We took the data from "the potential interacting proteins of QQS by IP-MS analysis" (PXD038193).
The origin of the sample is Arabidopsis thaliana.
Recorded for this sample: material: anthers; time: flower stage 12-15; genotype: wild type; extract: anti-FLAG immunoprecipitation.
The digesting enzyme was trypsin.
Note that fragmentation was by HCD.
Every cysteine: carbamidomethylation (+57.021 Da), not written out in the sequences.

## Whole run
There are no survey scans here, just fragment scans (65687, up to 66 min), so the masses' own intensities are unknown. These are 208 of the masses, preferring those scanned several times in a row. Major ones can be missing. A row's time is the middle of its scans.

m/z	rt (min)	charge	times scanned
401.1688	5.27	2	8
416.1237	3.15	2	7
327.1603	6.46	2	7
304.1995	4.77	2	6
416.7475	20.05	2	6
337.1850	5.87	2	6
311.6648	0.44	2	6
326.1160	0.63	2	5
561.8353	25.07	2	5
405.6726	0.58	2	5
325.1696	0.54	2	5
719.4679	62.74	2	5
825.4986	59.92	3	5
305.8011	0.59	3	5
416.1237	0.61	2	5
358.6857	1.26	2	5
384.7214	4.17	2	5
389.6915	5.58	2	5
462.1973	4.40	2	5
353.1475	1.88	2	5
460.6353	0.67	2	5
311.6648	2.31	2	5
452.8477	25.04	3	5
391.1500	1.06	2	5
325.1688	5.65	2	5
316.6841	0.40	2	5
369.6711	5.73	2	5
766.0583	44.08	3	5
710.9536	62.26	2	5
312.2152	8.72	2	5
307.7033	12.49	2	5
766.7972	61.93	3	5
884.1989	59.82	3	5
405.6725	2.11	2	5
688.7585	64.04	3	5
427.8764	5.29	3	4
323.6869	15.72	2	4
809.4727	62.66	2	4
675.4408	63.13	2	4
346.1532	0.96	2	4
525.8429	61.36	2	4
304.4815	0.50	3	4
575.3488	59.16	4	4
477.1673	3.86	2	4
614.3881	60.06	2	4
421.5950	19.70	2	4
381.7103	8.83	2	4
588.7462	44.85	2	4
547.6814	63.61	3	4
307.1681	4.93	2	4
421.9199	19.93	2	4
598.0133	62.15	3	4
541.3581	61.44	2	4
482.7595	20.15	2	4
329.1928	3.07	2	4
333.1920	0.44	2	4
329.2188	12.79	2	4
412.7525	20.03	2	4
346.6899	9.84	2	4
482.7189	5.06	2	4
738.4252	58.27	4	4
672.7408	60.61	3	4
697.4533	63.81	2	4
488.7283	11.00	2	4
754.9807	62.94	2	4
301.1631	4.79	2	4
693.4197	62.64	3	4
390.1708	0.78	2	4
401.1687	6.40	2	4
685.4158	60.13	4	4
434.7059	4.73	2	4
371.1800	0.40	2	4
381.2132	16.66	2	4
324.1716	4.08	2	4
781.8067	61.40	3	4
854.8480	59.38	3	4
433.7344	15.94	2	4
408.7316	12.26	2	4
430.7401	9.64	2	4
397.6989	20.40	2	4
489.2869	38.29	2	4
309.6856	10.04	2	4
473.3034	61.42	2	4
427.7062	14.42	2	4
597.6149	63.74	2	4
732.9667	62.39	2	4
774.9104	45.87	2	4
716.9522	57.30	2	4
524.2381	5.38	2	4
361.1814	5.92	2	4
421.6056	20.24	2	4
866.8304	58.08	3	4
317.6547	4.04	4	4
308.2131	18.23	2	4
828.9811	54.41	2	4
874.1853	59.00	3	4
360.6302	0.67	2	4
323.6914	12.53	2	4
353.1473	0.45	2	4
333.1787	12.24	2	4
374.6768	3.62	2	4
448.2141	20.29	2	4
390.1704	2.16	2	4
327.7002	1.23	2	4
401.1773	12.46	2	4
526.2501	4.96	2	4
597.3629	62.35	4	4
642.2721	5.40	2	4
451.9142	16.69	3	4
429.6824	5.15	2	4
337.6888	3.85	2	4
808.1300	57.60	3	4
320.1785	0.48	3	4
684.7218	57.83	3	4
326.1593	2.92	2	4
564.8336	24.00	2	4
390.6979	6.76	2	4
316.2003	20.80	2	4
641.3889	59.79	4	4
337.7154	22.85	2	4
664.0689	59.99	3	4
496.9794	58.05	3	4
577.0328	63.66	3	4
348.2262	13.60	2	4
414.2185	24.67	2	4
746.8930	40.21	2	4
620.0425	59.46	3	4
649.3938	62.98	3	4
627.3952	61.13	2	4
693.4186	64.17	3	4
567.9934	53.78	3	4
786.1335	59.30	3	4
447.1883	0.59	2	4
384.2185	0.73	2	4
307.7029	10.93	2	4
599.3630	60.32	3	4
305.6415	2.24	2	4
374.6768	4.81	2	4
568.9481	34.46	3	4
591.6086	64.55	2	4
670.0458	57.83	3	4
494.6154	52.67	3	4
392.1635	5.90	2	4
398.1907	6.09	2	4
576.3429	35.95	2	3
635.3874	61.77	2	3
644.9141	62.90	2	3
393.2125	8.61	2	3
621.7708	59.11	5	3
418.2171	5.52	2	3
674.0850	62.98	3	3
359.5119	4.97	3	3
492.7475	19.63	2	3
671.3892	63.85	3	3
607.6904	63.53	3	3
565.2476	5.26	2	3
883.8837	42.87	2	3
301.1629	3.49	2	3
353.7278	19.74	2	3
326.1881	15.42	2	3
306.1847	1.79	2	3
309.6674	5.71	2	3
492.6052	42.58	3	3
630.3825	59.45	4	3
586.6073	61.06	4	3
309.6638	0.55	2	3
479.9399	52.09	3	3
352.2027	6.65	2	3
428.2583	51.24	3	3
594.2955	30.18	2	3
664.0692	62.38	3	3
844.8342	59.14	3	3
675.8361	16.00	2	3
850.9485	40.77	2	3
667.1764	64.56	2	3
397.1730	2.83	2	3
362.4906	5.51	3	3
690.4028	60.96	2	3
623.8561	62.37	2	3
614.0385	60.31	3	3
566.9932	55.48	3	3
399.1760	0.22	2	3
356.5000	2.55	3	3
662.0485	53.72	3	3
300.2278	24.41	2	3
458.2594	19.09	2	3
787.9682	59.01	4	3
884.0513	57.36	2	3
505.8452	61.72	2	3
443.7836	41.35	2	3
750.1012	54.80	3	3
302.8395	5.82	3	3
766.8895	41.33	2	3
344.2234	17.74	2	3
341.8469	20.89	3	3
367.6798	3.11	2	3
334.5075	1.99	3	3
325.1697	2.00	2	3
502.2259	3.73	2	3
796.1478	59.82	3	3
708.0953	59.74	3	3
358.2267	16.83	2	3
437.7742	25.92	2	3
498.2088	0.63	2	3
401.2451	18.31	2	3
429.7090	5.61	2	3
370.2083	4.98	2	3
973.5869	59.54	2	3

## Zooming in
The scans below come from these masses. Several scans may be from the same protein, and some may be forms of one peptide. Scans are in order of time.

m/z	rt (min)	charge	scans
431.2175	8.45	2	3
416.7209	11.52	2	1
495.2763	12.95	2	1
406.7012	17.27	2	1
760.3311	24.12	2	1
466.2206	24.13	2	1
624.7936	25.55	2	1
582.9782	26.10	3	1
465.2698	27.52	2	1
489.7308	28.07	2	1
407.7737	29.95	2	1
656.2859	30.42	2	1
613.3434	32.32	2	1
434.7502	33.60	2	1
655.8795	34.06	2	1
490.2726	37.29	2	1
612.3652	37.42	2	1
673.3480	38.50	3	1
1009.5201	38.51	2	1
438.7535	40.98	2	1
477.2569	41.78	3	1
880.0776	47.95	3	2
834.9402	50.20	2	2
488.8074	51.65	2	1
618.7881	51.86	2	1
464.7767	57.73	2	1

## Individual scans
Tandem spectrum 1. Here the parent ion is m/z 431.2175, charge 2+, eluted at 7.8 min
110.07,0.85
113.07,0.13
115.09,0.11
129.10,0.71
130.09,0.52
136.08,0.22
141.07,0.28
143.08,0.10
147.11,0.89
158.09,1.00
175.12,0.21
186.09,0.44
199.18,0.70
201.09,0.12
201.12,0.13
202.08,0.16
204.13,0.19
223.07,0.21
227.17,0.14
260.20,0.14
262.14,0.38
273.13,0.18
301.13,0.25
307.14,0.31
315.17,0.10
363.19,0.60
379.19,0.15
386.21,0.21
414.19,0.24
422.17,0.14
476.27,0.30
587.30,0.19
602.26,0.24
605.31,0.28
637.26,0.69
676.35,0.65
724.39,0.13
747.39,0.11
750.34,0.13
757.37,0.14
Assignment: NAAEITDK (prob. 99%)
Protein: ADP-ribosylation factor 1 (ARF1, P36397) (or a close relative)
Ions assigned:
158.09 a_2
147.11 y_1
129.10 y_1-18
676.35 y_6
363.19 y_3
130.09 y_1-17
186.09 b_2
262.14 y_2
476.27 y_4
605.31 y_5
587.30 y_5-18
201.09 int AE
747.39 y_7
115.09 int AA-28
143.08 int AA

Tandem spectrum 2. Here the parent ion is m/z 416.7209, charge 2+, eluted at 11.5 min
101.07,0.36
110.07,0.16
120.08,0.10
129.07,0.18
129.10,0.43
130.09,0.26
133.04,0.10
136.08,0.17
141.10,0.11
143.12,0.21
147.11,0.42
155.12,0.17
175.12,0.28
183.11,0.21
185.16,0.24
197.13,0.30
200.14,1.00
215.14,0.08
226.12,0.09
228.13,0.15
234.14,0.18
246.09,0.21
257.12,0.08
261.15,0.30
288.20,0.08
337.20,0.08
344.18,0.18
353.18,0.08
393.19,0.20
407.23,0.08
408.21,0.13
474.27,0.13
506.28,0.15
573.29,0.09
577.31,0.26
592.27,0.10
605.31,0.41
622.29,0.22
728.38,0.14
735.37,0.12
Assignment: NIMNVNK (prob. 90%)
Protein: UDP-glucose 6-dehydrogenase 4 (UGD4, Q9FM01)
Ions assigned:
200.14 a_2
129.10 y_1-18
147.11 y_1
605.31 y_5
261.15 y_2
130.09 y_1-17
228.13 b_2
474.27 y_4
408.21 precursor-17^2

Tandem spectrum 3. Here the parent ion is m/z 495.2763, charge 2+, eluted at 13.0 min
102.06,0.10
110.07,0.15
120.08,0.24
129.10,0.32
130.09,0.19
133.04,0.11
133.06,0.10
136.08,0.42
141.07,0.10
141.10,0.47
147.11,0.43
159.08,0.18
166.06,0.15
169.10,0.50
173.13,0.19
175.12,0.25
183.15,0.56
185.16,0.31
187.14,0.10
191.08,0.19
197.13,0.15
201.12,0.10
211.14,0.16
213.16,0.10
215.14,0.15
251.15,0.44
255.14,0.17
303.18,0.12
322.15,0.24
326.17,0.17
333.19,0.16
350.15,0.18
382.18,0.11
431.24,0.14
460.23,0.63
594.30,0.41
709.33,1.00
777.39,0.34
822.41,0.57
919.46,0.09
Assignment: VLCQSIAAK (prob. 90%)
Protein: Nuclear pore complex protein NUP160 (NUP160, Q9C811)
Ions assigned:
147.11 y_1
777.39 y_7
129.10 y_1-18
185.16 a_2
130.09 y_1-17
133.04 imm(C(cam))
201.12 y_2-17
213.16 b_2
Probably co-isolated: APIDYQGAR/2 at m/z 495.75, with b_2 169.10, y_1 175.12, y_3 303.18, y_4 431.24, y_5 594.30, y_6 709.33, y_7 822.41, y_8 919.46

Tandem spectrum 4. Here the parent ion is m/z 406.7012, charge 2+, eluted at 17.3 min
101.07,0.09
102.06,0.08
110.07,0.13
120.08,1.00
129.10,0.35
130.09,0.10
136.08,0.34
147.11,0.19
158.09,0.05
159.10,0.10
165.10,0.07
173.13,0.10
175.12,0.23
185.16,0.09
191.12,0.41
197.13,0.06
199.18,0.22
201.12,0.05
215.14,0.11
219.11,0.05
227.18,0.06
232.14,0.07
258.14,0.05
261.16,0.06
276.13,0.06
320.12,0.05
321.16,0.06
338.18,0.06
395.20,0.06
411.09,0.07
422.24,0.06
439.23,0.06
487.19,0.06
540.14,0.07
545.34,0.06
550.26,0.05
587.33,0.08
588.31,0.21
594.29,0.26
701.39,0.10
Assignment: AFGDFQK (prob. 90%)
Protein: Transketolase-1, chloroplastic (TKL-1, Q8RWV0)
Ions assigned:
120.08 imm(F)
191.12 a_2
129.10 y_1-18
594.29 y_5
147.11 y_1
130.09 y_1-17
101.07 imm(Q)
276.13 b_3
422.24 y_3
258.14 y_2-17
320.12 int FGD
219.11 b_2

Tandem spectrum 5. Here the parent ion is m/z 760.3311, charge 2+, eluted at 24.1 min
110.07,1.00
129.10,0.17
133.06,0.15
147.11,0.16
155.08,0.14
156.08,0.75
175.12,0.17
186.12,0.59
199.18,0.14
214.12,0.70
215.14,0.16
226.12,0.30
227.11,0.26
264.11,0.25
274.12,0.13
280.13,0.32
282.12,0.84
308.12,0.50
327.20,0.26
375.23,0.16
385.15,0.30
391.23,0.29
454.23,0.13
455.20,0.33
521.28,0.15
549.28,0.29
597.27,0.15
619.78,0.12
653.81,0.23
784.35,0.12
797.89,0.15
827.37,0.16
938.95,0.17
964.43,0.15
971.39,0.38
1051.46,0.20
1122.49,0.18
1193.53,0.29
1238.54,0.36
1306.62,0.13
Assignment: SGHPGLPMGCAPMAH (prob. 85%)
Protein: Transketolase-1, chloroplastic (TKL-1, Q8RWV0)
Ions assigned:
110.07 imm(H)
282.12 b_3
156.08 y_1
971.39 y_9
1238.54 y_12
455.20 y_4
549.28 b_6
227.11 y_2
264.11 b_3-18
521.28 a_6
155.08 int PG
619.78 y_12^2

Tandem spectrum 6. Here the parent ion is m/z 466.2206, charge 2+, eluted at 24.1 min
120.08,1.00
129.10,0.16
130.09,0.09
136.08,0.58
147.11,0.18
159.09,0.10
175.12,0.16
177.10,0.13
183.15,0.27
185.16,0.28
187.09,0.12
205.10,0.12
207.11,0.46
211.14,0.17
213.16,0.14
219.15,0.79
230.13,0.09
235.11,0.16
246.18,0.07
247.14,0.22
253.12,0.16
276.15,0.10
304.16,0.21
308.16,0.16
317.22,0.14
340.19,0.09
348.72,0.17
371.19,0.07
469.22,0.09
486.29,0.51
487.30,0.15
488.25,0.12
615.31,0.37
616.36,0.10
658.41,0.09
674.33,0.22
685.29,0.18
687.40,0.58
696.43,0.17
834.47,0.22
Assignment: unidentified

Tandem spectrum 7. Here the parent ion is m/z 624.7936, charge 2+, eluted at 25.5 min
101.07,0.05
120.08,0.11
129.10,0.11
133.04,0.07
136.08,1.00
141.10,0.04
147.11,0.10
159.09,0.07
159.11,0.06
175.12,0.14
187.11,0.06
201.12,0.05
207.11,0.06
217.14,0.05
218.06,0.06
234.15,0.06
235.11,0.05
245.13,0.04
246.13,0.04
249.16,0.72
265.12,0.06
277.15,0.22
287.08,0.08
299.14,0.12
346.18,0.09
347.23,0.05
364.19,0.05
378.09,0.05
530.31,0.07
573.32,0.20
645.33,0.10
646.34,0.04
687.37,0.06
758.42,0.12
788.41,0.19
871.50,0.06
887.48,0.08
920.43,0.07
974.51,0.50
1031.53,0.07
Assignment: GCCLLDQVQR (prob. 90%)
Protein: Nuclear pore complex protein NUP160 (NUP160, Q9C811)
Ions assigned:
175.12 y_1
758.42 y_6
645.33 y_5
133.04 imm(C(cam))
1031.53 y_8
530.31 y_4
871.50 y_7
218.06 b_2
378.09 b_3
101.07 imm(Q)

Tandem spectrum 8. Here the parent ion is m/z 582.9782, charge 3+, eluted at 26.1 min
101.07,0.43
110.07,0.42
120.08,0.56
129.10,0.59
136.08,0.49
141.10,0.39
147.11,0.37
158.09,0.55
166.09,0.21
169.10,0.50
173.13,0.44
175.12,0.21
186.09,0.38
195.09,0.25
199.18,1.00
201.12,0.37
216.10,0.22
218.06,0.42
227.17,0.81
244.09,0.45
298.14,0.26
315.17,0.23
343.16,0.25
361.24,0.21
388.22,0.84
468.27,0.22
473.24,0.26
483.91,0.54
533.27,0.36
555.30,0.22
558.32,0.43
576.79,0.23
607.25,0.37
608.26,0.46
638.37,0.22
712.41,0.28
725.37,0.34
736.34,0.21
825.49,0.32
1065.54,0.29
Assignment: IIAPAESPNTDGIHVGR (prob. 90%)
Protein: Polygalacturonase (AN1_LOCUS25050, A0A654GA14)
Ions assigned:
199.18 a_2
227.17 b_2
158.09 y_1-17
483.91 y_14^3
110.07 imm(H)
533.27 y_10^2
1065.54 y_10
298.14 int PAE
576.79 y_11^2
468.27 y_4
638.37 y_6
175.12 y_1

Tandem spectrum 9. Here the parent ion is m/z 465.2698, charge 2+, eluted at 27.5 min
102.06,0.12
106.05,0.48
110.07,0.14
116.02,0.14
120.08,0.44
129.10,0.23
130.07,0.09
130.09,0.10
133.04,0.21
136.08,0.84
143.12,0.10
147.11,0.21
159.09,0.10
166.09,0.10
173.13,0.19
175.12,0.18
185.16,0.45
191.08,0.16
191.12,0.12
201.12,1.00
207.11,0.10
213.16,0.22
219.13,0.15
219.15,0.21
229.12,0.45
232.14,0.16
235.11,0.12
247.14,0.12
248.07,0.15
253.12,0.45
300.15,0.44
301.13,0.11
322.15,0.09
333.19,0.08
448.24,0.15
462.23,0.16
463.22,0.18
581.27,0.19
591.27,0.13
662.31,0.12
Assignment: unknown

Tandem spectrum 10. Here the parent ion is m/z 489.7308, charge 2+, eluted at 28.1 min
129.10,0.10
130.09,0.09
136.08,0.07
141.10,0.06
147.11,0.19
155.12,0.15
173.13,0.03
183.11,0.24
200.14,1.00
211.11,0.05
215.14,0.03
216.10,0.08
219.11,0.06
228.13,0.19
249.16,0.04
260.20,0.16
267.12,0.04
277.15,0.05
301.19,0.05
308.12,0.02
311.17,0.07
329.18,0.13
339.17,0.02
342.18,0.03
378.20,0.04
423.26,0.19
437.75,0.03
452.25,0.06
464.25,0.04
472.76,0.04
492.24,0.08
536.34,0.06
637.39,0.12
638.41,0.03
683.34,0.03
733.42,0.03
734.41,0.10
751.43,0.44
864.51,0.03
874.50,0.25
Assignment: no reliable match

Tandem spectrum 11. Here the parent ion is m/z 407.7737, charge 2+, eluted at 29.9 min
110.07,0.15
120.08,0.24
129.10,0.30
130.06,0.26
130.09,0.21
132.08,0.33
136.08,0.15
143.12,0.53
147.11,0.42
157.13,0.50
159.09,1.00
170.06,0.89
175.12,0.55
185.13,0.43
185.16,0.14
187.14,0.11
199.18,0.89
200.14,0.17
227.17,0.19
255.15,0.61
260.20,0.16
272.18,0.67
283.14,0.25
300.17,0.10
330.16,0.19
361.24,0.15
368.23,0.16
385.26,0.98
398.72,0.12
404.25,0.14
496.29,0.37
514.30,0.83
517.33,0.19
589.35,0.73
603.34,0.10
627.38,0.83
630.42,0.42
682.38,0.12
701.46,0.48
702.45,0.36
Assignment: IALLGTVK (prob. 99%)
Protein: Polygalacturonase (AN1_LOCUS25050, A0A654GA14)
Ions assigned:
157.13 a_2
701.46 y_7
185.13 b_2
147.11 y_1
630.42 y_6
129.10 y_1-18
130.09 y_1-17
517.33 y_5
404.25 y_4

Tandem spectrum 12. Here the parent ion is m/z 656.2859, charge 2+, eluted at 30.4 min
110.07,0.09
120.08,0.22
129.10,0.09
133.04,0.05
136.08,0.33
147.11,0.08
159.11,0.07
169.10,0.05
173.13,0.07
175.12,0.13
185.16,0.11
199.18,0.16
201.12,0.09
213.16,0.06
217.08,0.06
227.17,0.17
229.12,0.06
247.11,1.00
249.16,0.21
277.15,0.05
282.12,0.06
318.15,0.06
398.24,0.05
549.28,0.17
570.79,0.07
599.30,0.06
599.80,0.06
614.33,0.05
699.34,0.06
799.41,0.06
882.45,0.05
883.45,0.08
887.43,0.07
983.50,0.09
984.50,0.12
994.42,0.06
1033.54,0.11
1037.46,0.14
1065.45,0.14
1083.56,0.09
Against scan 5, the neutral mass is about 208.09 Da lighter. The peaks in common include scan 5's b_3 and b_6. Shifted by that mass: scan 5's y_4 to 247.11 (y_2 here).
Assignment: SGHPGLPMGCAPM (prob. 80%)
Protein: Transketolase-1, chloroplastic (TKL-1, Q8RWV0) (or a close relative), if the peptide is right
Ions assigned:
247.11 y_2
549.28 b_6
1037.46 a_11
1065.45 b_11
110.07 imm(H)
318.15 y_3
994.42 b_10
282.12 b_3
133.04 imm(C(cam))

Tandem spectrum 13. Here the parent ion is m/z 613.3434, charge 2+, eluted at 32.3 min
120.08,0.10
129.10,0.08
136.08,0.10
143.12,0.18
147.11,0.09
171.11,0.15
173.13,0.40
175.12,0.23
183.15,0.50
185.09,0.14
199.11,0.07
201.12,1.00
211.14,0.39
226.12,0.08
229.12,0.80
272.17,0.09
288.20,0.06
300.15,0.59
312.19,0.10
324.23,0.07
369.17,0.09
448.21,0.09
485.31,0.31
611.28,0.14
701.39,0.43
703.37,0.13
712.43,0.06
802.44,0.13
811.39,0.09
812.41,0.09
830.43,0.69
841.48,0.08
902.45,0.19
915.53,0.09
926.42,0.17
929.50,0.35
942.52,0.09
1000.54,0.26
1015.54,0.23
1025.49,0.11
Assignment: PIISSDEIVPR (prob. 65%)
Protein: Nuclear pore complex protein NUP160 (NUP160, Q9C811), if the peptide is right
Ions assigned:
183.15 a_2
211.14 b_2
175.12 y_1
1015.54 y_9
902.45 y_8
272.17 y_2
324.23 b_3

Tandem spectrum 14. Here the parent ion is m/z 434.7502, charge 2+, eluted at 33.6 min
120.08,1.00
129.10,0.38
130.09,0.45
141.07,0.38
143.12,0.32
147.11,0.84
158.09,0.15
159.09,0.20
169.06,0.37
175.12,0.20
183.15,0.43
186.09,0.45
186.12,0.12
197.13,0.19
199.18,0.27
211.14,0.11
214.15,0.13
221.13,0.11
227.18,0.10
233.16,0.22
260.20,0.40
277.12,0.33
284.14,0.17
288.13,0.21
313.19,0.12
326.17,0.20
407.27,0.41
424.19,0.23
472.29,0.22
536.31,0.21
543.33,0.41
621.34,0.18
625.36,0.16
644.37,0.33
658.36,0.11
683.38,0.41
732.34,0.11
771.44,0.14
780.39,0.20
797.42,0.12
Assignment: PLDPWLK (prob. 98%)
Protein: UDP-glucose 6-dehydrogenase 4 (UGD4, Q9FM01)
Ions assigned:
147.11 y_1
130.09 y_1-17
183.15 a_2
543.33 y_4
260.20 y_2
129.10 y_1-18
326.17 b_3
159.09 imm(W)
771.44 y_6
211.14 b_2
658.36 y_5

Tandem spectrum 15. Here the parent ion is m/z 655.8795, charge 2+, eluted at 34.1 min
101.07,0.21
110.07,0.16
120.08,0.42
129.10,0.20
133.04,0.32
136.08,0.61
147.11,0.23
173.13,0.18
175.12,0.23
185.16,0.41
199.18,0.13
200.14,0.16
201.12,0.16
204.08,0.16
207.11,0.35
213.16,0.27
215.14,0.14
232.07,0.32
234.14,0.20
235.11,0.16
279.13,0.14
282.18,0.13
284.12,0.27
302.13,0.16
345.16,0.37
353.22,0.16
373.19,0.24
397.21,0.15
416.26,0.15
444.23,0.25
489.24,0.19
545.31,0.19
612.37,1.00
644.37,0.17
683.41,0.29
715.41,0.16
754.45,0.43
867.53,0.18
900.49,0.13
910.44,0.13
Assignment: VICAIAAPPALSK (prob. 99%)
Protein: Uracil phosphoribosyltransferase, chloroplastic (UPP, Q9M336)
Ions assigned:
612.37 y_6
754.45 y_8
185.16 a_2
345.16 int ICA
133.04 imm(C(cam))
683.41 y_7
213.16 b_2
444.23 b_4
373.19 b_3
147.11 y_1
234.14 y_2
129.10 y_1-18
867.53 y_9
353.22 int IAAP
282.18 int PAL

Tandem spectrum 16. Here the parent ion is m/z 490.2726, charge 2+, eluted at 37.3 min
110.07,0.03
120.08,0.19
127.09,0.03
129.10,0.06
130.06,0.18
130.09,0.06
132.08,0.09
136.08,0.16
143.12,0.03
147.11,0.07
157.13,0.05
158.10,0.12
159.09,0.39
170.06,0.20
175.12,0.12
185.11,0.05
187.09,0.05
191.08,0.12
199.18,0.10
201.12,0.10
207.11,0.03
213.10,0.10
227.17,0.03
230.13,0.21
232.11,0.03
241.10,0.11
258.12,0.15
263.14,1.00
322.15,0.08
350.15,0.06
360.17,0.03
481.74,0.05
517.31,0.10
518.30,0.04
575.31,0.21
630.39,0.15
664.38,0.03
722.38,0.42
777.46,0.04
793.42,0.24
Assignment: YWISVGVR (prob. 90%)
Protein: L-ascorbate oxidase (AAO, Q8LPL3)
Ions assigned:
159.09 imm(W)
136.08 imm(Y)
630.39 y_6
175.12 y_1
517.31 y_5
322.15 a_2
350.15 b_2

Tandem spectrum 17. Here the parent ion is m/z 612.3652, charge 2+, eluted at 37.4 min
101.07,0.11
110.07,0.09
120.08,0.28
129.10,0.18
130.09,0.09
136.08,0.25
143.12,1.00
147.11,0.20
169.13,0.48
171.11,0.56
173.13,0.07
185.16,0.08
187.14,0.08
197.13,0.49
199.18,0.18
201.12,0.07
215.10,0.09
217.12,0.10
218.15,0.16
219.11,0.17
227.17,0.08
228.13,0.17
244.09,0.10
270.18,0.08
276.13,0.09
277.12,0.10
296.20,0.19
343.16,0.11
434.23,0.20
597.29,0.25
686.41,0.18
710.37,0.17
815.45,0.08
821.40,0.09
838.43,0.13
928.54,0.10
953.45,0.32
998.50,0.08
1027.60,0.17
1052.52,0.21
Assignment: PVVLEPTVLEK (prob. 99%)
Protein: hypothetical protein (AT9943_LOCUS12928, A0A7G2EV96)
Ions assigned:
197.13 b_2
169.13 a_2
147.11 y_1
296.20 b_3
686.41 y_6
129.10 y_1-18
1027.60 y_9
928.54 y_8
130.09 y_1-17
815.45 y_7

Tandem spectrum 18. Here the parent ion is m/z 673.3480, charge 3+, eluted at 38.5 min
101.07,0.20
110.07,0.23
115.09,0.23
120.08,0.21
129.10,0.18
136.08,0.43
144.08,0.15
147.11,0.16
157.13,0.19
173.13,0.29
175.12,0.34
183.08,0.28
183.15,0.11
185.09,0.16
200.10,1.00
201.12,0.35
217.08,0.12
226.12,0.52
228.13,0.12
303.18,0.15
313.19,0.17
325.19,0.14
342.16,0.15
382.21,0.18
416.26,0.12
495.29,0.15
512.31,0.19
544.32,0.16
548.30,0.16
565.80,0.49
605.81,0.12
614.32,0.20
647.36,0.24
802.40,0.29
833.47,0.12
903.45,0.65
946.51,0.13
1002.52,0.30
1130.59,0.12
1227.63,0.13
Assignment: AQISIYDPQVTEEQIQR (prob. 99%)
Protein: UDP-glucose 6-dehydrogenase 4 (UGD4, Q9FM01)
Ions assigned:
200.10 b_2
903.45 y_7
226.12 int PQ
565.80 y_9^2
136.08 imm(Y)
201.12 int IS
175.12 y_1
1002.52 y_8
173.13 int IS-28
802.40 y_6
183.08 b_2-17
101.07 imm(Q)
614.32 y_10^2
382.21 b_4-18
313.19 b_3
544.32 y_4
303.18 y_2
495.29 b_5-18
325.19 int PQV
1227.63 y_10
1130.59 y_9
605.81 y_10-17^2
416.26 y_3
228.13 int QV

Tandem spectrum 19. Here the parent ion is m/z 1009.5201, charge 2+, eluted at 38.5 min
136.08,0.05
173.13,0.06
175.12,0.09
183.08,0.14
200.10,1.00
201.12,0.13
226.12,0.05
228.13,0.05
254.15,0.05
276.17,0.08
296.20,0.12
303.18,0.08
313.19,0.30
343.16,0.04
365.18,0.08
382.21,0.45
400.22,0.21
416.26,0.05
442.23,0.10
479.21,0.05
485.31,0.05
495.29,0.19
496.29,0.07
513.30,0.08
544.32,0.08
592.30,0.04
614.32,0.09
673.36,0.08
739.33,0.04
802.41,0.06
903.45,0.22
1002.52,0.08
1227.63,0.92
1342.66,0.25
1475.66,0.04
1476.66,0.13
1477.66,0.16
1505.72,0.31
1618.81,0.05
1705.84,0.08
The same neutral mass as scan 18, at another charge and at about the same time. Shared peaks include that scan's y_2, y_3, y_4, y_6, y_7, y_8, y_10 and y_10^2.
Assignment: AQISIYDPQVTEEQIQR (prob. 90%)
Protein: UDP-glucose 6-dehydrogenase 4 (UGD4, Q9FM01)
Ions assigned:
200.10 b_2
1227.63 y_10
382.21 b_4-18
1505.72 y_12
313.19 b_3
1342.66 y_11
903.45 y_7
400.22 b_4
495.29 b_5-18
183.08 b_2-17
201.12 int IS
614.32 y_10^2
175.12 y_1
1705.84 y_14
513.30 b_5
303.18 y_2
1002.52 y_8
544.32 y_4
673.36 y_5
173.13 int IS-28
802.41 y_6
226.12 int PQ
136.08 imm(Y)
228.13 int QV
1618.81 y_13
416.26 y_3
485.31 a_5

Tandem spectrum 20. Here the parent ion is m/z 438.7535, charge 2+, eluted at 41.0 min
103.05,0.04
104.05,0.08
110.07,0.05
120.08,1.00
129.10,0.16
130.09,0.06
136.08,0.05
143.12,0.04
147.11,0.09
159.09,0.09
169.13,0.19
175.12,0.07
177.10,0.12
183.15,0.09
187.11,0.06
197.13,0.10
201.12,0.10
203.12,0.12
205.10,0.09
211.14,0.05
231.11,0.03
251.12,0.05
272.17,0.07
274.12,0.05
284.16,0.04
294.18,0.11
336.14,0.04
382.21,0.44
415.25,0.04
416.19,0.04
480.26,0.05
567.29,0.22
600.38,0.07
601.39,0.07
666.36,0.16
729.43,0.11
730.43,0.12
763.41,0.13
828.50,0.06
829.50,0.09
Assignment: LPVSWFK (prob. 99%)
Protein: hypothetical protein (AT9943_LOCUS12928, A0A7G2EV96)
Ions assigned:
120.08 imm(F)
382.21 y_6^2
567.29 y_4
169.13 int PV-28
666.36 y_5
129.10 y_1-18
763.41 y_6
294.18 y_2
197.13 int PV
159.09 imm(W)
183.15 a_2
147.11 y_1
130.09 y_1-17
187.11 int VS
211.14 b_2
480.26 y_3
274.12 int SW
284.16 int PVS

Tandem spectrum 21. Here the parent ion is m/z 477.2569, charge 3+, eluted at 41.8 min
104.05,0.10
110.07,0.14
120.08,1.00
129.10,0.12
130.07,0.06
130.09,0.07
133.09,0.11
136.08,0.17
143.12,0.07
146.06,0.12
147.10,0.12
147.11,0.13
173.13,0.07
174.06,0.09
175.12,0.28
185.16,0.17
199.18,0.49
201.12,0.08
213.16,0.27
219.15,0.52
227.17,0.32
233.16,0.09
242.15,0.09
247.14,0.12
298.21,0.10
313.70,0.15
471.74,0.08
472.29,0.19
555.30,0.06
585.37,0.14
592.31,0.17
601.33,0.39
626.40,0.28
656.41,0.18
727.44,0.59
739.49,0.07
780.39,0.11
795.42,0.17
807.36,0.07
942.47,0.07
Assignment: FVAGLFGHPLTDR (prob. 90%)
Protein: hypothetical protein (AT9943_LOCUS12928, A0A7G2EV96)
Ions assigned:
120.08 imm(F)
219.15 a_2
601.33 y_5
175.12 y_1
795.42 y_7
592.31 y_11^2
110.07 imm(H)
247.14 b_2
242.15 int AGL
471.74 y_8^2
942.47 y_8

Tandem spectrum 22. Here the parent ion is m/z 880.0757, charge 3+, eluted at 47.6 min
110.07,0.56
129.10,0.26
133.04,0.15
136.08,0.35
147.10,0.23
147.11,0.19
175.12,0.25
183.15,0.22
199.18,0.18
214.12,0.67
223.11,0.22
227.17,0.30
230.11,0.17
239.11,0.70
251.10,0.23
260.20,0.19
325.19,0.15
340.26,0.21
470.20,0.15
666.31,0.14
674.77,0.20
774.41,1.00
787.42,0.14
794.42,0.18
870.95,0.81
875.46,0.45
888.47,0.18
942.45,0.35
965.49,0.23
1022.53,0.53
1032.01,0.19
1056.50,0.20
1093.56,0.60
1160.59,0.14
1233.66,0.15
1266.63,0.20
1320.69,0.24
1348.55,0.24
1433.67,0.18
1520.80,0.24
Assignment: GTPWADGAAGVTQCPINPGETFTYK (prob. 60%)
Protein: L-ascorbate oxidase (AAO, Q8LPL3), if the peptide is right
Ions assigned:
942.45 y_8
136.08 imm(Y)
129.10 y_1-18
1056.50 y_9
1266.63 y_11
147.11 y_1
133.04 imm(C(cam))

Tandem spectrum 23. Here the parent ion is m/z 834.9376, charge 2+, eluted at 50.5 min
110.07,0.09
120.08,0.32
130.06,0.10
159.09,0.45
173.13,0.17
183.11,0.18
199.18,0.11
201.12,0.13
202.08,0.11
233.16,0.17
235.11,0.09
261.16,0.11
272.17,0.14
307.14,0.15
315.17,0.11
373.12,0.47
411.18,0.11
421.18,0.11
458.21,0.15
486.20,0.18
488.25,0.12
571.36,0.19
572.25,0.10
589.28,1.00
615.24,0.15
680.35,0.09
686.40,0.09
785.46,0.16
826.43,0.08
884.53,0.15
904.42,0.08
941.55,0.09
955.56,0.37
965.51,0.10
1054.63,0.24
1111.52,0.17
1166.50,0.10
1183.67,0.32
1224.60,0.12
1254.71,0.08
Assignment: CPDIEVAVVDISVPR (prob. 99%)
Protein: UDP-glucose 6-dehydrogenase 4 (UGD4, Q9FM01)
Ions assigned:
373.12 b_3
955.56 y_9
1183.67 y_11
1054.63 y_10
571.36 y_5
486.20 b_4
615.24 b_5
458.21 a_4
272.17 y_2
826.43 precursor-17^2
Probably co-isolated: SWHLGVETSNIIDFDTVPANCK/3 at m/z 835.07, with y_2 307.14, b_3 411.18, y_3 421.18, y_5 589.28, b_6 680.35, y_8 904.42, b_10 1111.52, b_11 1224.60

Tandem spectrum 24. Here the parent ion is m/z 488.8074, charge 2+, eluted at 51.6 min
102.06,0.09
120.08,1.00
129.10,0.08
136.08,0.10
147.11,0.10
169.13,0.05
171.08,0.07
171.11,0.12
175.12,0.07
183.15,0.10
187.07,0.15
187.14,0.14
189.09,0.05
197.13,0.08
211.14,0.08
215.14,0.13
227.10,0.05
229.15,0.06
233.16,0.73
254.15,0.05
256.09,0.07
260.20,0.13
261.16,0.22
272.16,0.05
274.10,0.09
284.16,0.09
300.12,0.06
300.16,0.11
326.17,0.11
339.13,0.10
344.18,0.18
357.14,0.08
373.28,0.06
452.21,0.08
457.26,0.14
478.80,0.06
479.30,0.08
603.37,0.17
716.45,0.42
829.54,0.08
Assignment: FLLTEILK (prob. 50%) or FLLTELLK (prob. 50%)
Protein: hypothetical protein (AT9943_LOCUS12928, A0A7G2EV96)
Ions assigned (top candidate):
120.08 imm(F)
233.16 a_2
716.45 y_6
261.16 b_2
344.18 int LTE
603.37 y_5
187.14 int LT-28
457.26 int LLTE
260.20 y_2
215.14 int LT
326.17 int LTE-18
147.11 y_1
102.06 imm(E)
129.10 y_1-18
197.13 int LT-18
829.54 y_7
373.28 y_3

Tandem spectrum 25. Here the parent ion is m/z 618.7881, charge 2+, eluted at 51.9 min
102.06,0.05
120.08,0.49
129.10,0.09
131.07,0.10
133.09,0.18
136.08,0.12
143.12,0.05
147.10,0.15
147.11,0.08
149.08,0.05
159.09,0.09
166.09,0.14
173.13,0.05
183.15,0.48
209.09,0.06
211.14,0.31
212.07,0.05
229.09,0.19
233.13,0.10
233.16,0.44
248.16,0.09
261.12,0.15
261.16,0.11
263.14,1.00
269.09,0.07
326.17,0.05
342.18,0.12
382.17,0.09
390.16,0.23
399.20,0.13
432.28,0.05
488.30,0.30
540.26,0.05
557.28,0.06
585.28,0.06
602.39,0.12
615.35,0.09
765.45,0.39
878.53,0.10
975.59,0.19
Assignment: NNLGWPYEPF (prob. 99%)
Protein: Transketolase-1, chloroplastic (TKL-1, Q8RWV0) (or a close relative)
Ions assigned:
263.14 y_2
120.08 imm(F)
390.16 int PYE
229.09 b_2
166.09 y_1
399.20 b_4
136.08 imm(Y)
342.18 b_3
159.09 imm(W)
382.17 b_4-17
557.28 a_5
585.28 b_5
102.06 imm(E)
212.07 b_2-17

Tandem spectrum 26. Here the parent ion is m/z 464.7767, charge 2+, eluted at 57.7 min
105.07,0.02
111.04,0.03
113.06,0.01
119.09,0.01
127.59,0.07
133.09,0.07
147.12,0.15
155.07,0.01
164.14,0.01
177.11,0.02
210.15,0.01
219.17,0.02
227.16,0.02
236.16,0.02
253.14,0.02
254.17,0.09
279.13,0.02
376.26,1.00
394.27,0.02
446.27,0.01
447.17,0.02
Assignment: unknown

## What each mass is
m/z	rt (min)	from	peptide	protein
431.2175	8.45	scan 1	NAAEITDK	ARF1 (or a close relative)
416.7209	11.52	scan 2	NIMNVNK	UGD4
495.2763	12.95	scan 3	VLCQSIAAK	NUP160
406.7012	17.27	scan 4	AFGDFQK	TKL-1
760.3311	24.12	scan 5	SGHPGLPMGCAPMAH	TKL-1
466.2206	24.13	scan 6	unknown	-
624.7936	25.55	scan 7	GCCLLDQVQR	NUP160
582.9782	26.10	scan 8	IIAPAESPNTDGIHVGR	Polygalacturonase (A0A654GA14)
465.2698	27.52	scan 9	unknown	-
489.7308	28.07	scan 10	unknown	-
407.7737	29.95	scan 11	IALLGTVK	Polygalacturonase (A0A654GA14)
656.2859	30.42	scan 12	SGHPGLPMGCAPM (uncertain)	TKL-1 (or a close relative), if the peptide is right
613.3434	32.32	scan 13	PIISSDEIVPR (uncertain)	NUP160, if the peptide is right
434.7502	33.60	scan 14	PLDPWLK	UGD4
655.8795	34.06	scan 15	VICAIAAPPALSK	UPP
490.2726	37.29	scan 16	YWISVGVR	AAO
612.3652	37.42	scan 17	PVVLEPTVLEK	hypothetical protein (A0A7G2EV96)
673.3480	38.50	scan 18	AQISIYDPQVTEEQIQR	UGD4
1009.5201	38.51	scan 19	AQISIYDPQVTEEQIQR	UGD4
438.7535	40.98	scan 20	LPVSWFK	hypothetical protein (A0A7G2EV96)
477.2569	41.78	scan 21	FVAGLFGHPLTDR	hypothetical protein (A0A7G2EV96)
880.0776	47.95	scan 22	GTPWADGAAGVTQCPINPGETFTYK (uncertain)	AAO, if the peptide is right
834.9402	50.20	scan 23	CPDIEVAVVDISVPR	UGD4
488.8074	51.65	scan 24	FLLTEILK (I or L uncertain)	hypothetical protein (A0A7G2EV96)
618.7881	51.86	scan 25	NNLGWPYEPF	TKL-1 (or a close relative)
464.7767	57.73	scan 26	unknown	-

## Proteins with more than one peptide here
- Scans 2, 14, 18, 19 and 23: 4 peptides of UDP-glucose 6-dehydrogenase 4 (UGD4, Q9FM01). These scans cover residues 24-38, 358-374, 448-454 and 468-474 of its 480 residues.
- Scans 3 and 7: 2 peptides of Nuclear pore complex protein NUP160 (NUP160, Q9C811). These scans cover residues 262-270 and 901-910 of its 1495 residues. Scan 13 may belong here too.
- Scans 4, 5 and 25: 3 peptides of Transketolase-1, chloroplastic (TKL-1, Q8RWV0). These scans cover residues 101-115, 354-363 and 468-474 of its 741 residues. 1 of the peptides could also come from a close relative. Scan 12 may belong here too.
- Scans 8 and 11: 2 peptides of Polygalacturonase (AN1_LOCUS25050, A0A654GA14). These scans cover residues 80-87 and 179-195 of its 395 residues.
- Scans 17, 20, 21 and 24: 4 peptides of hypothetical protein (AT9943_LOCUS12928, A0A7G2EV96). These scans cover residues 535-541, 857-864, 945-957 and 1118-1128 of its 1194 residues.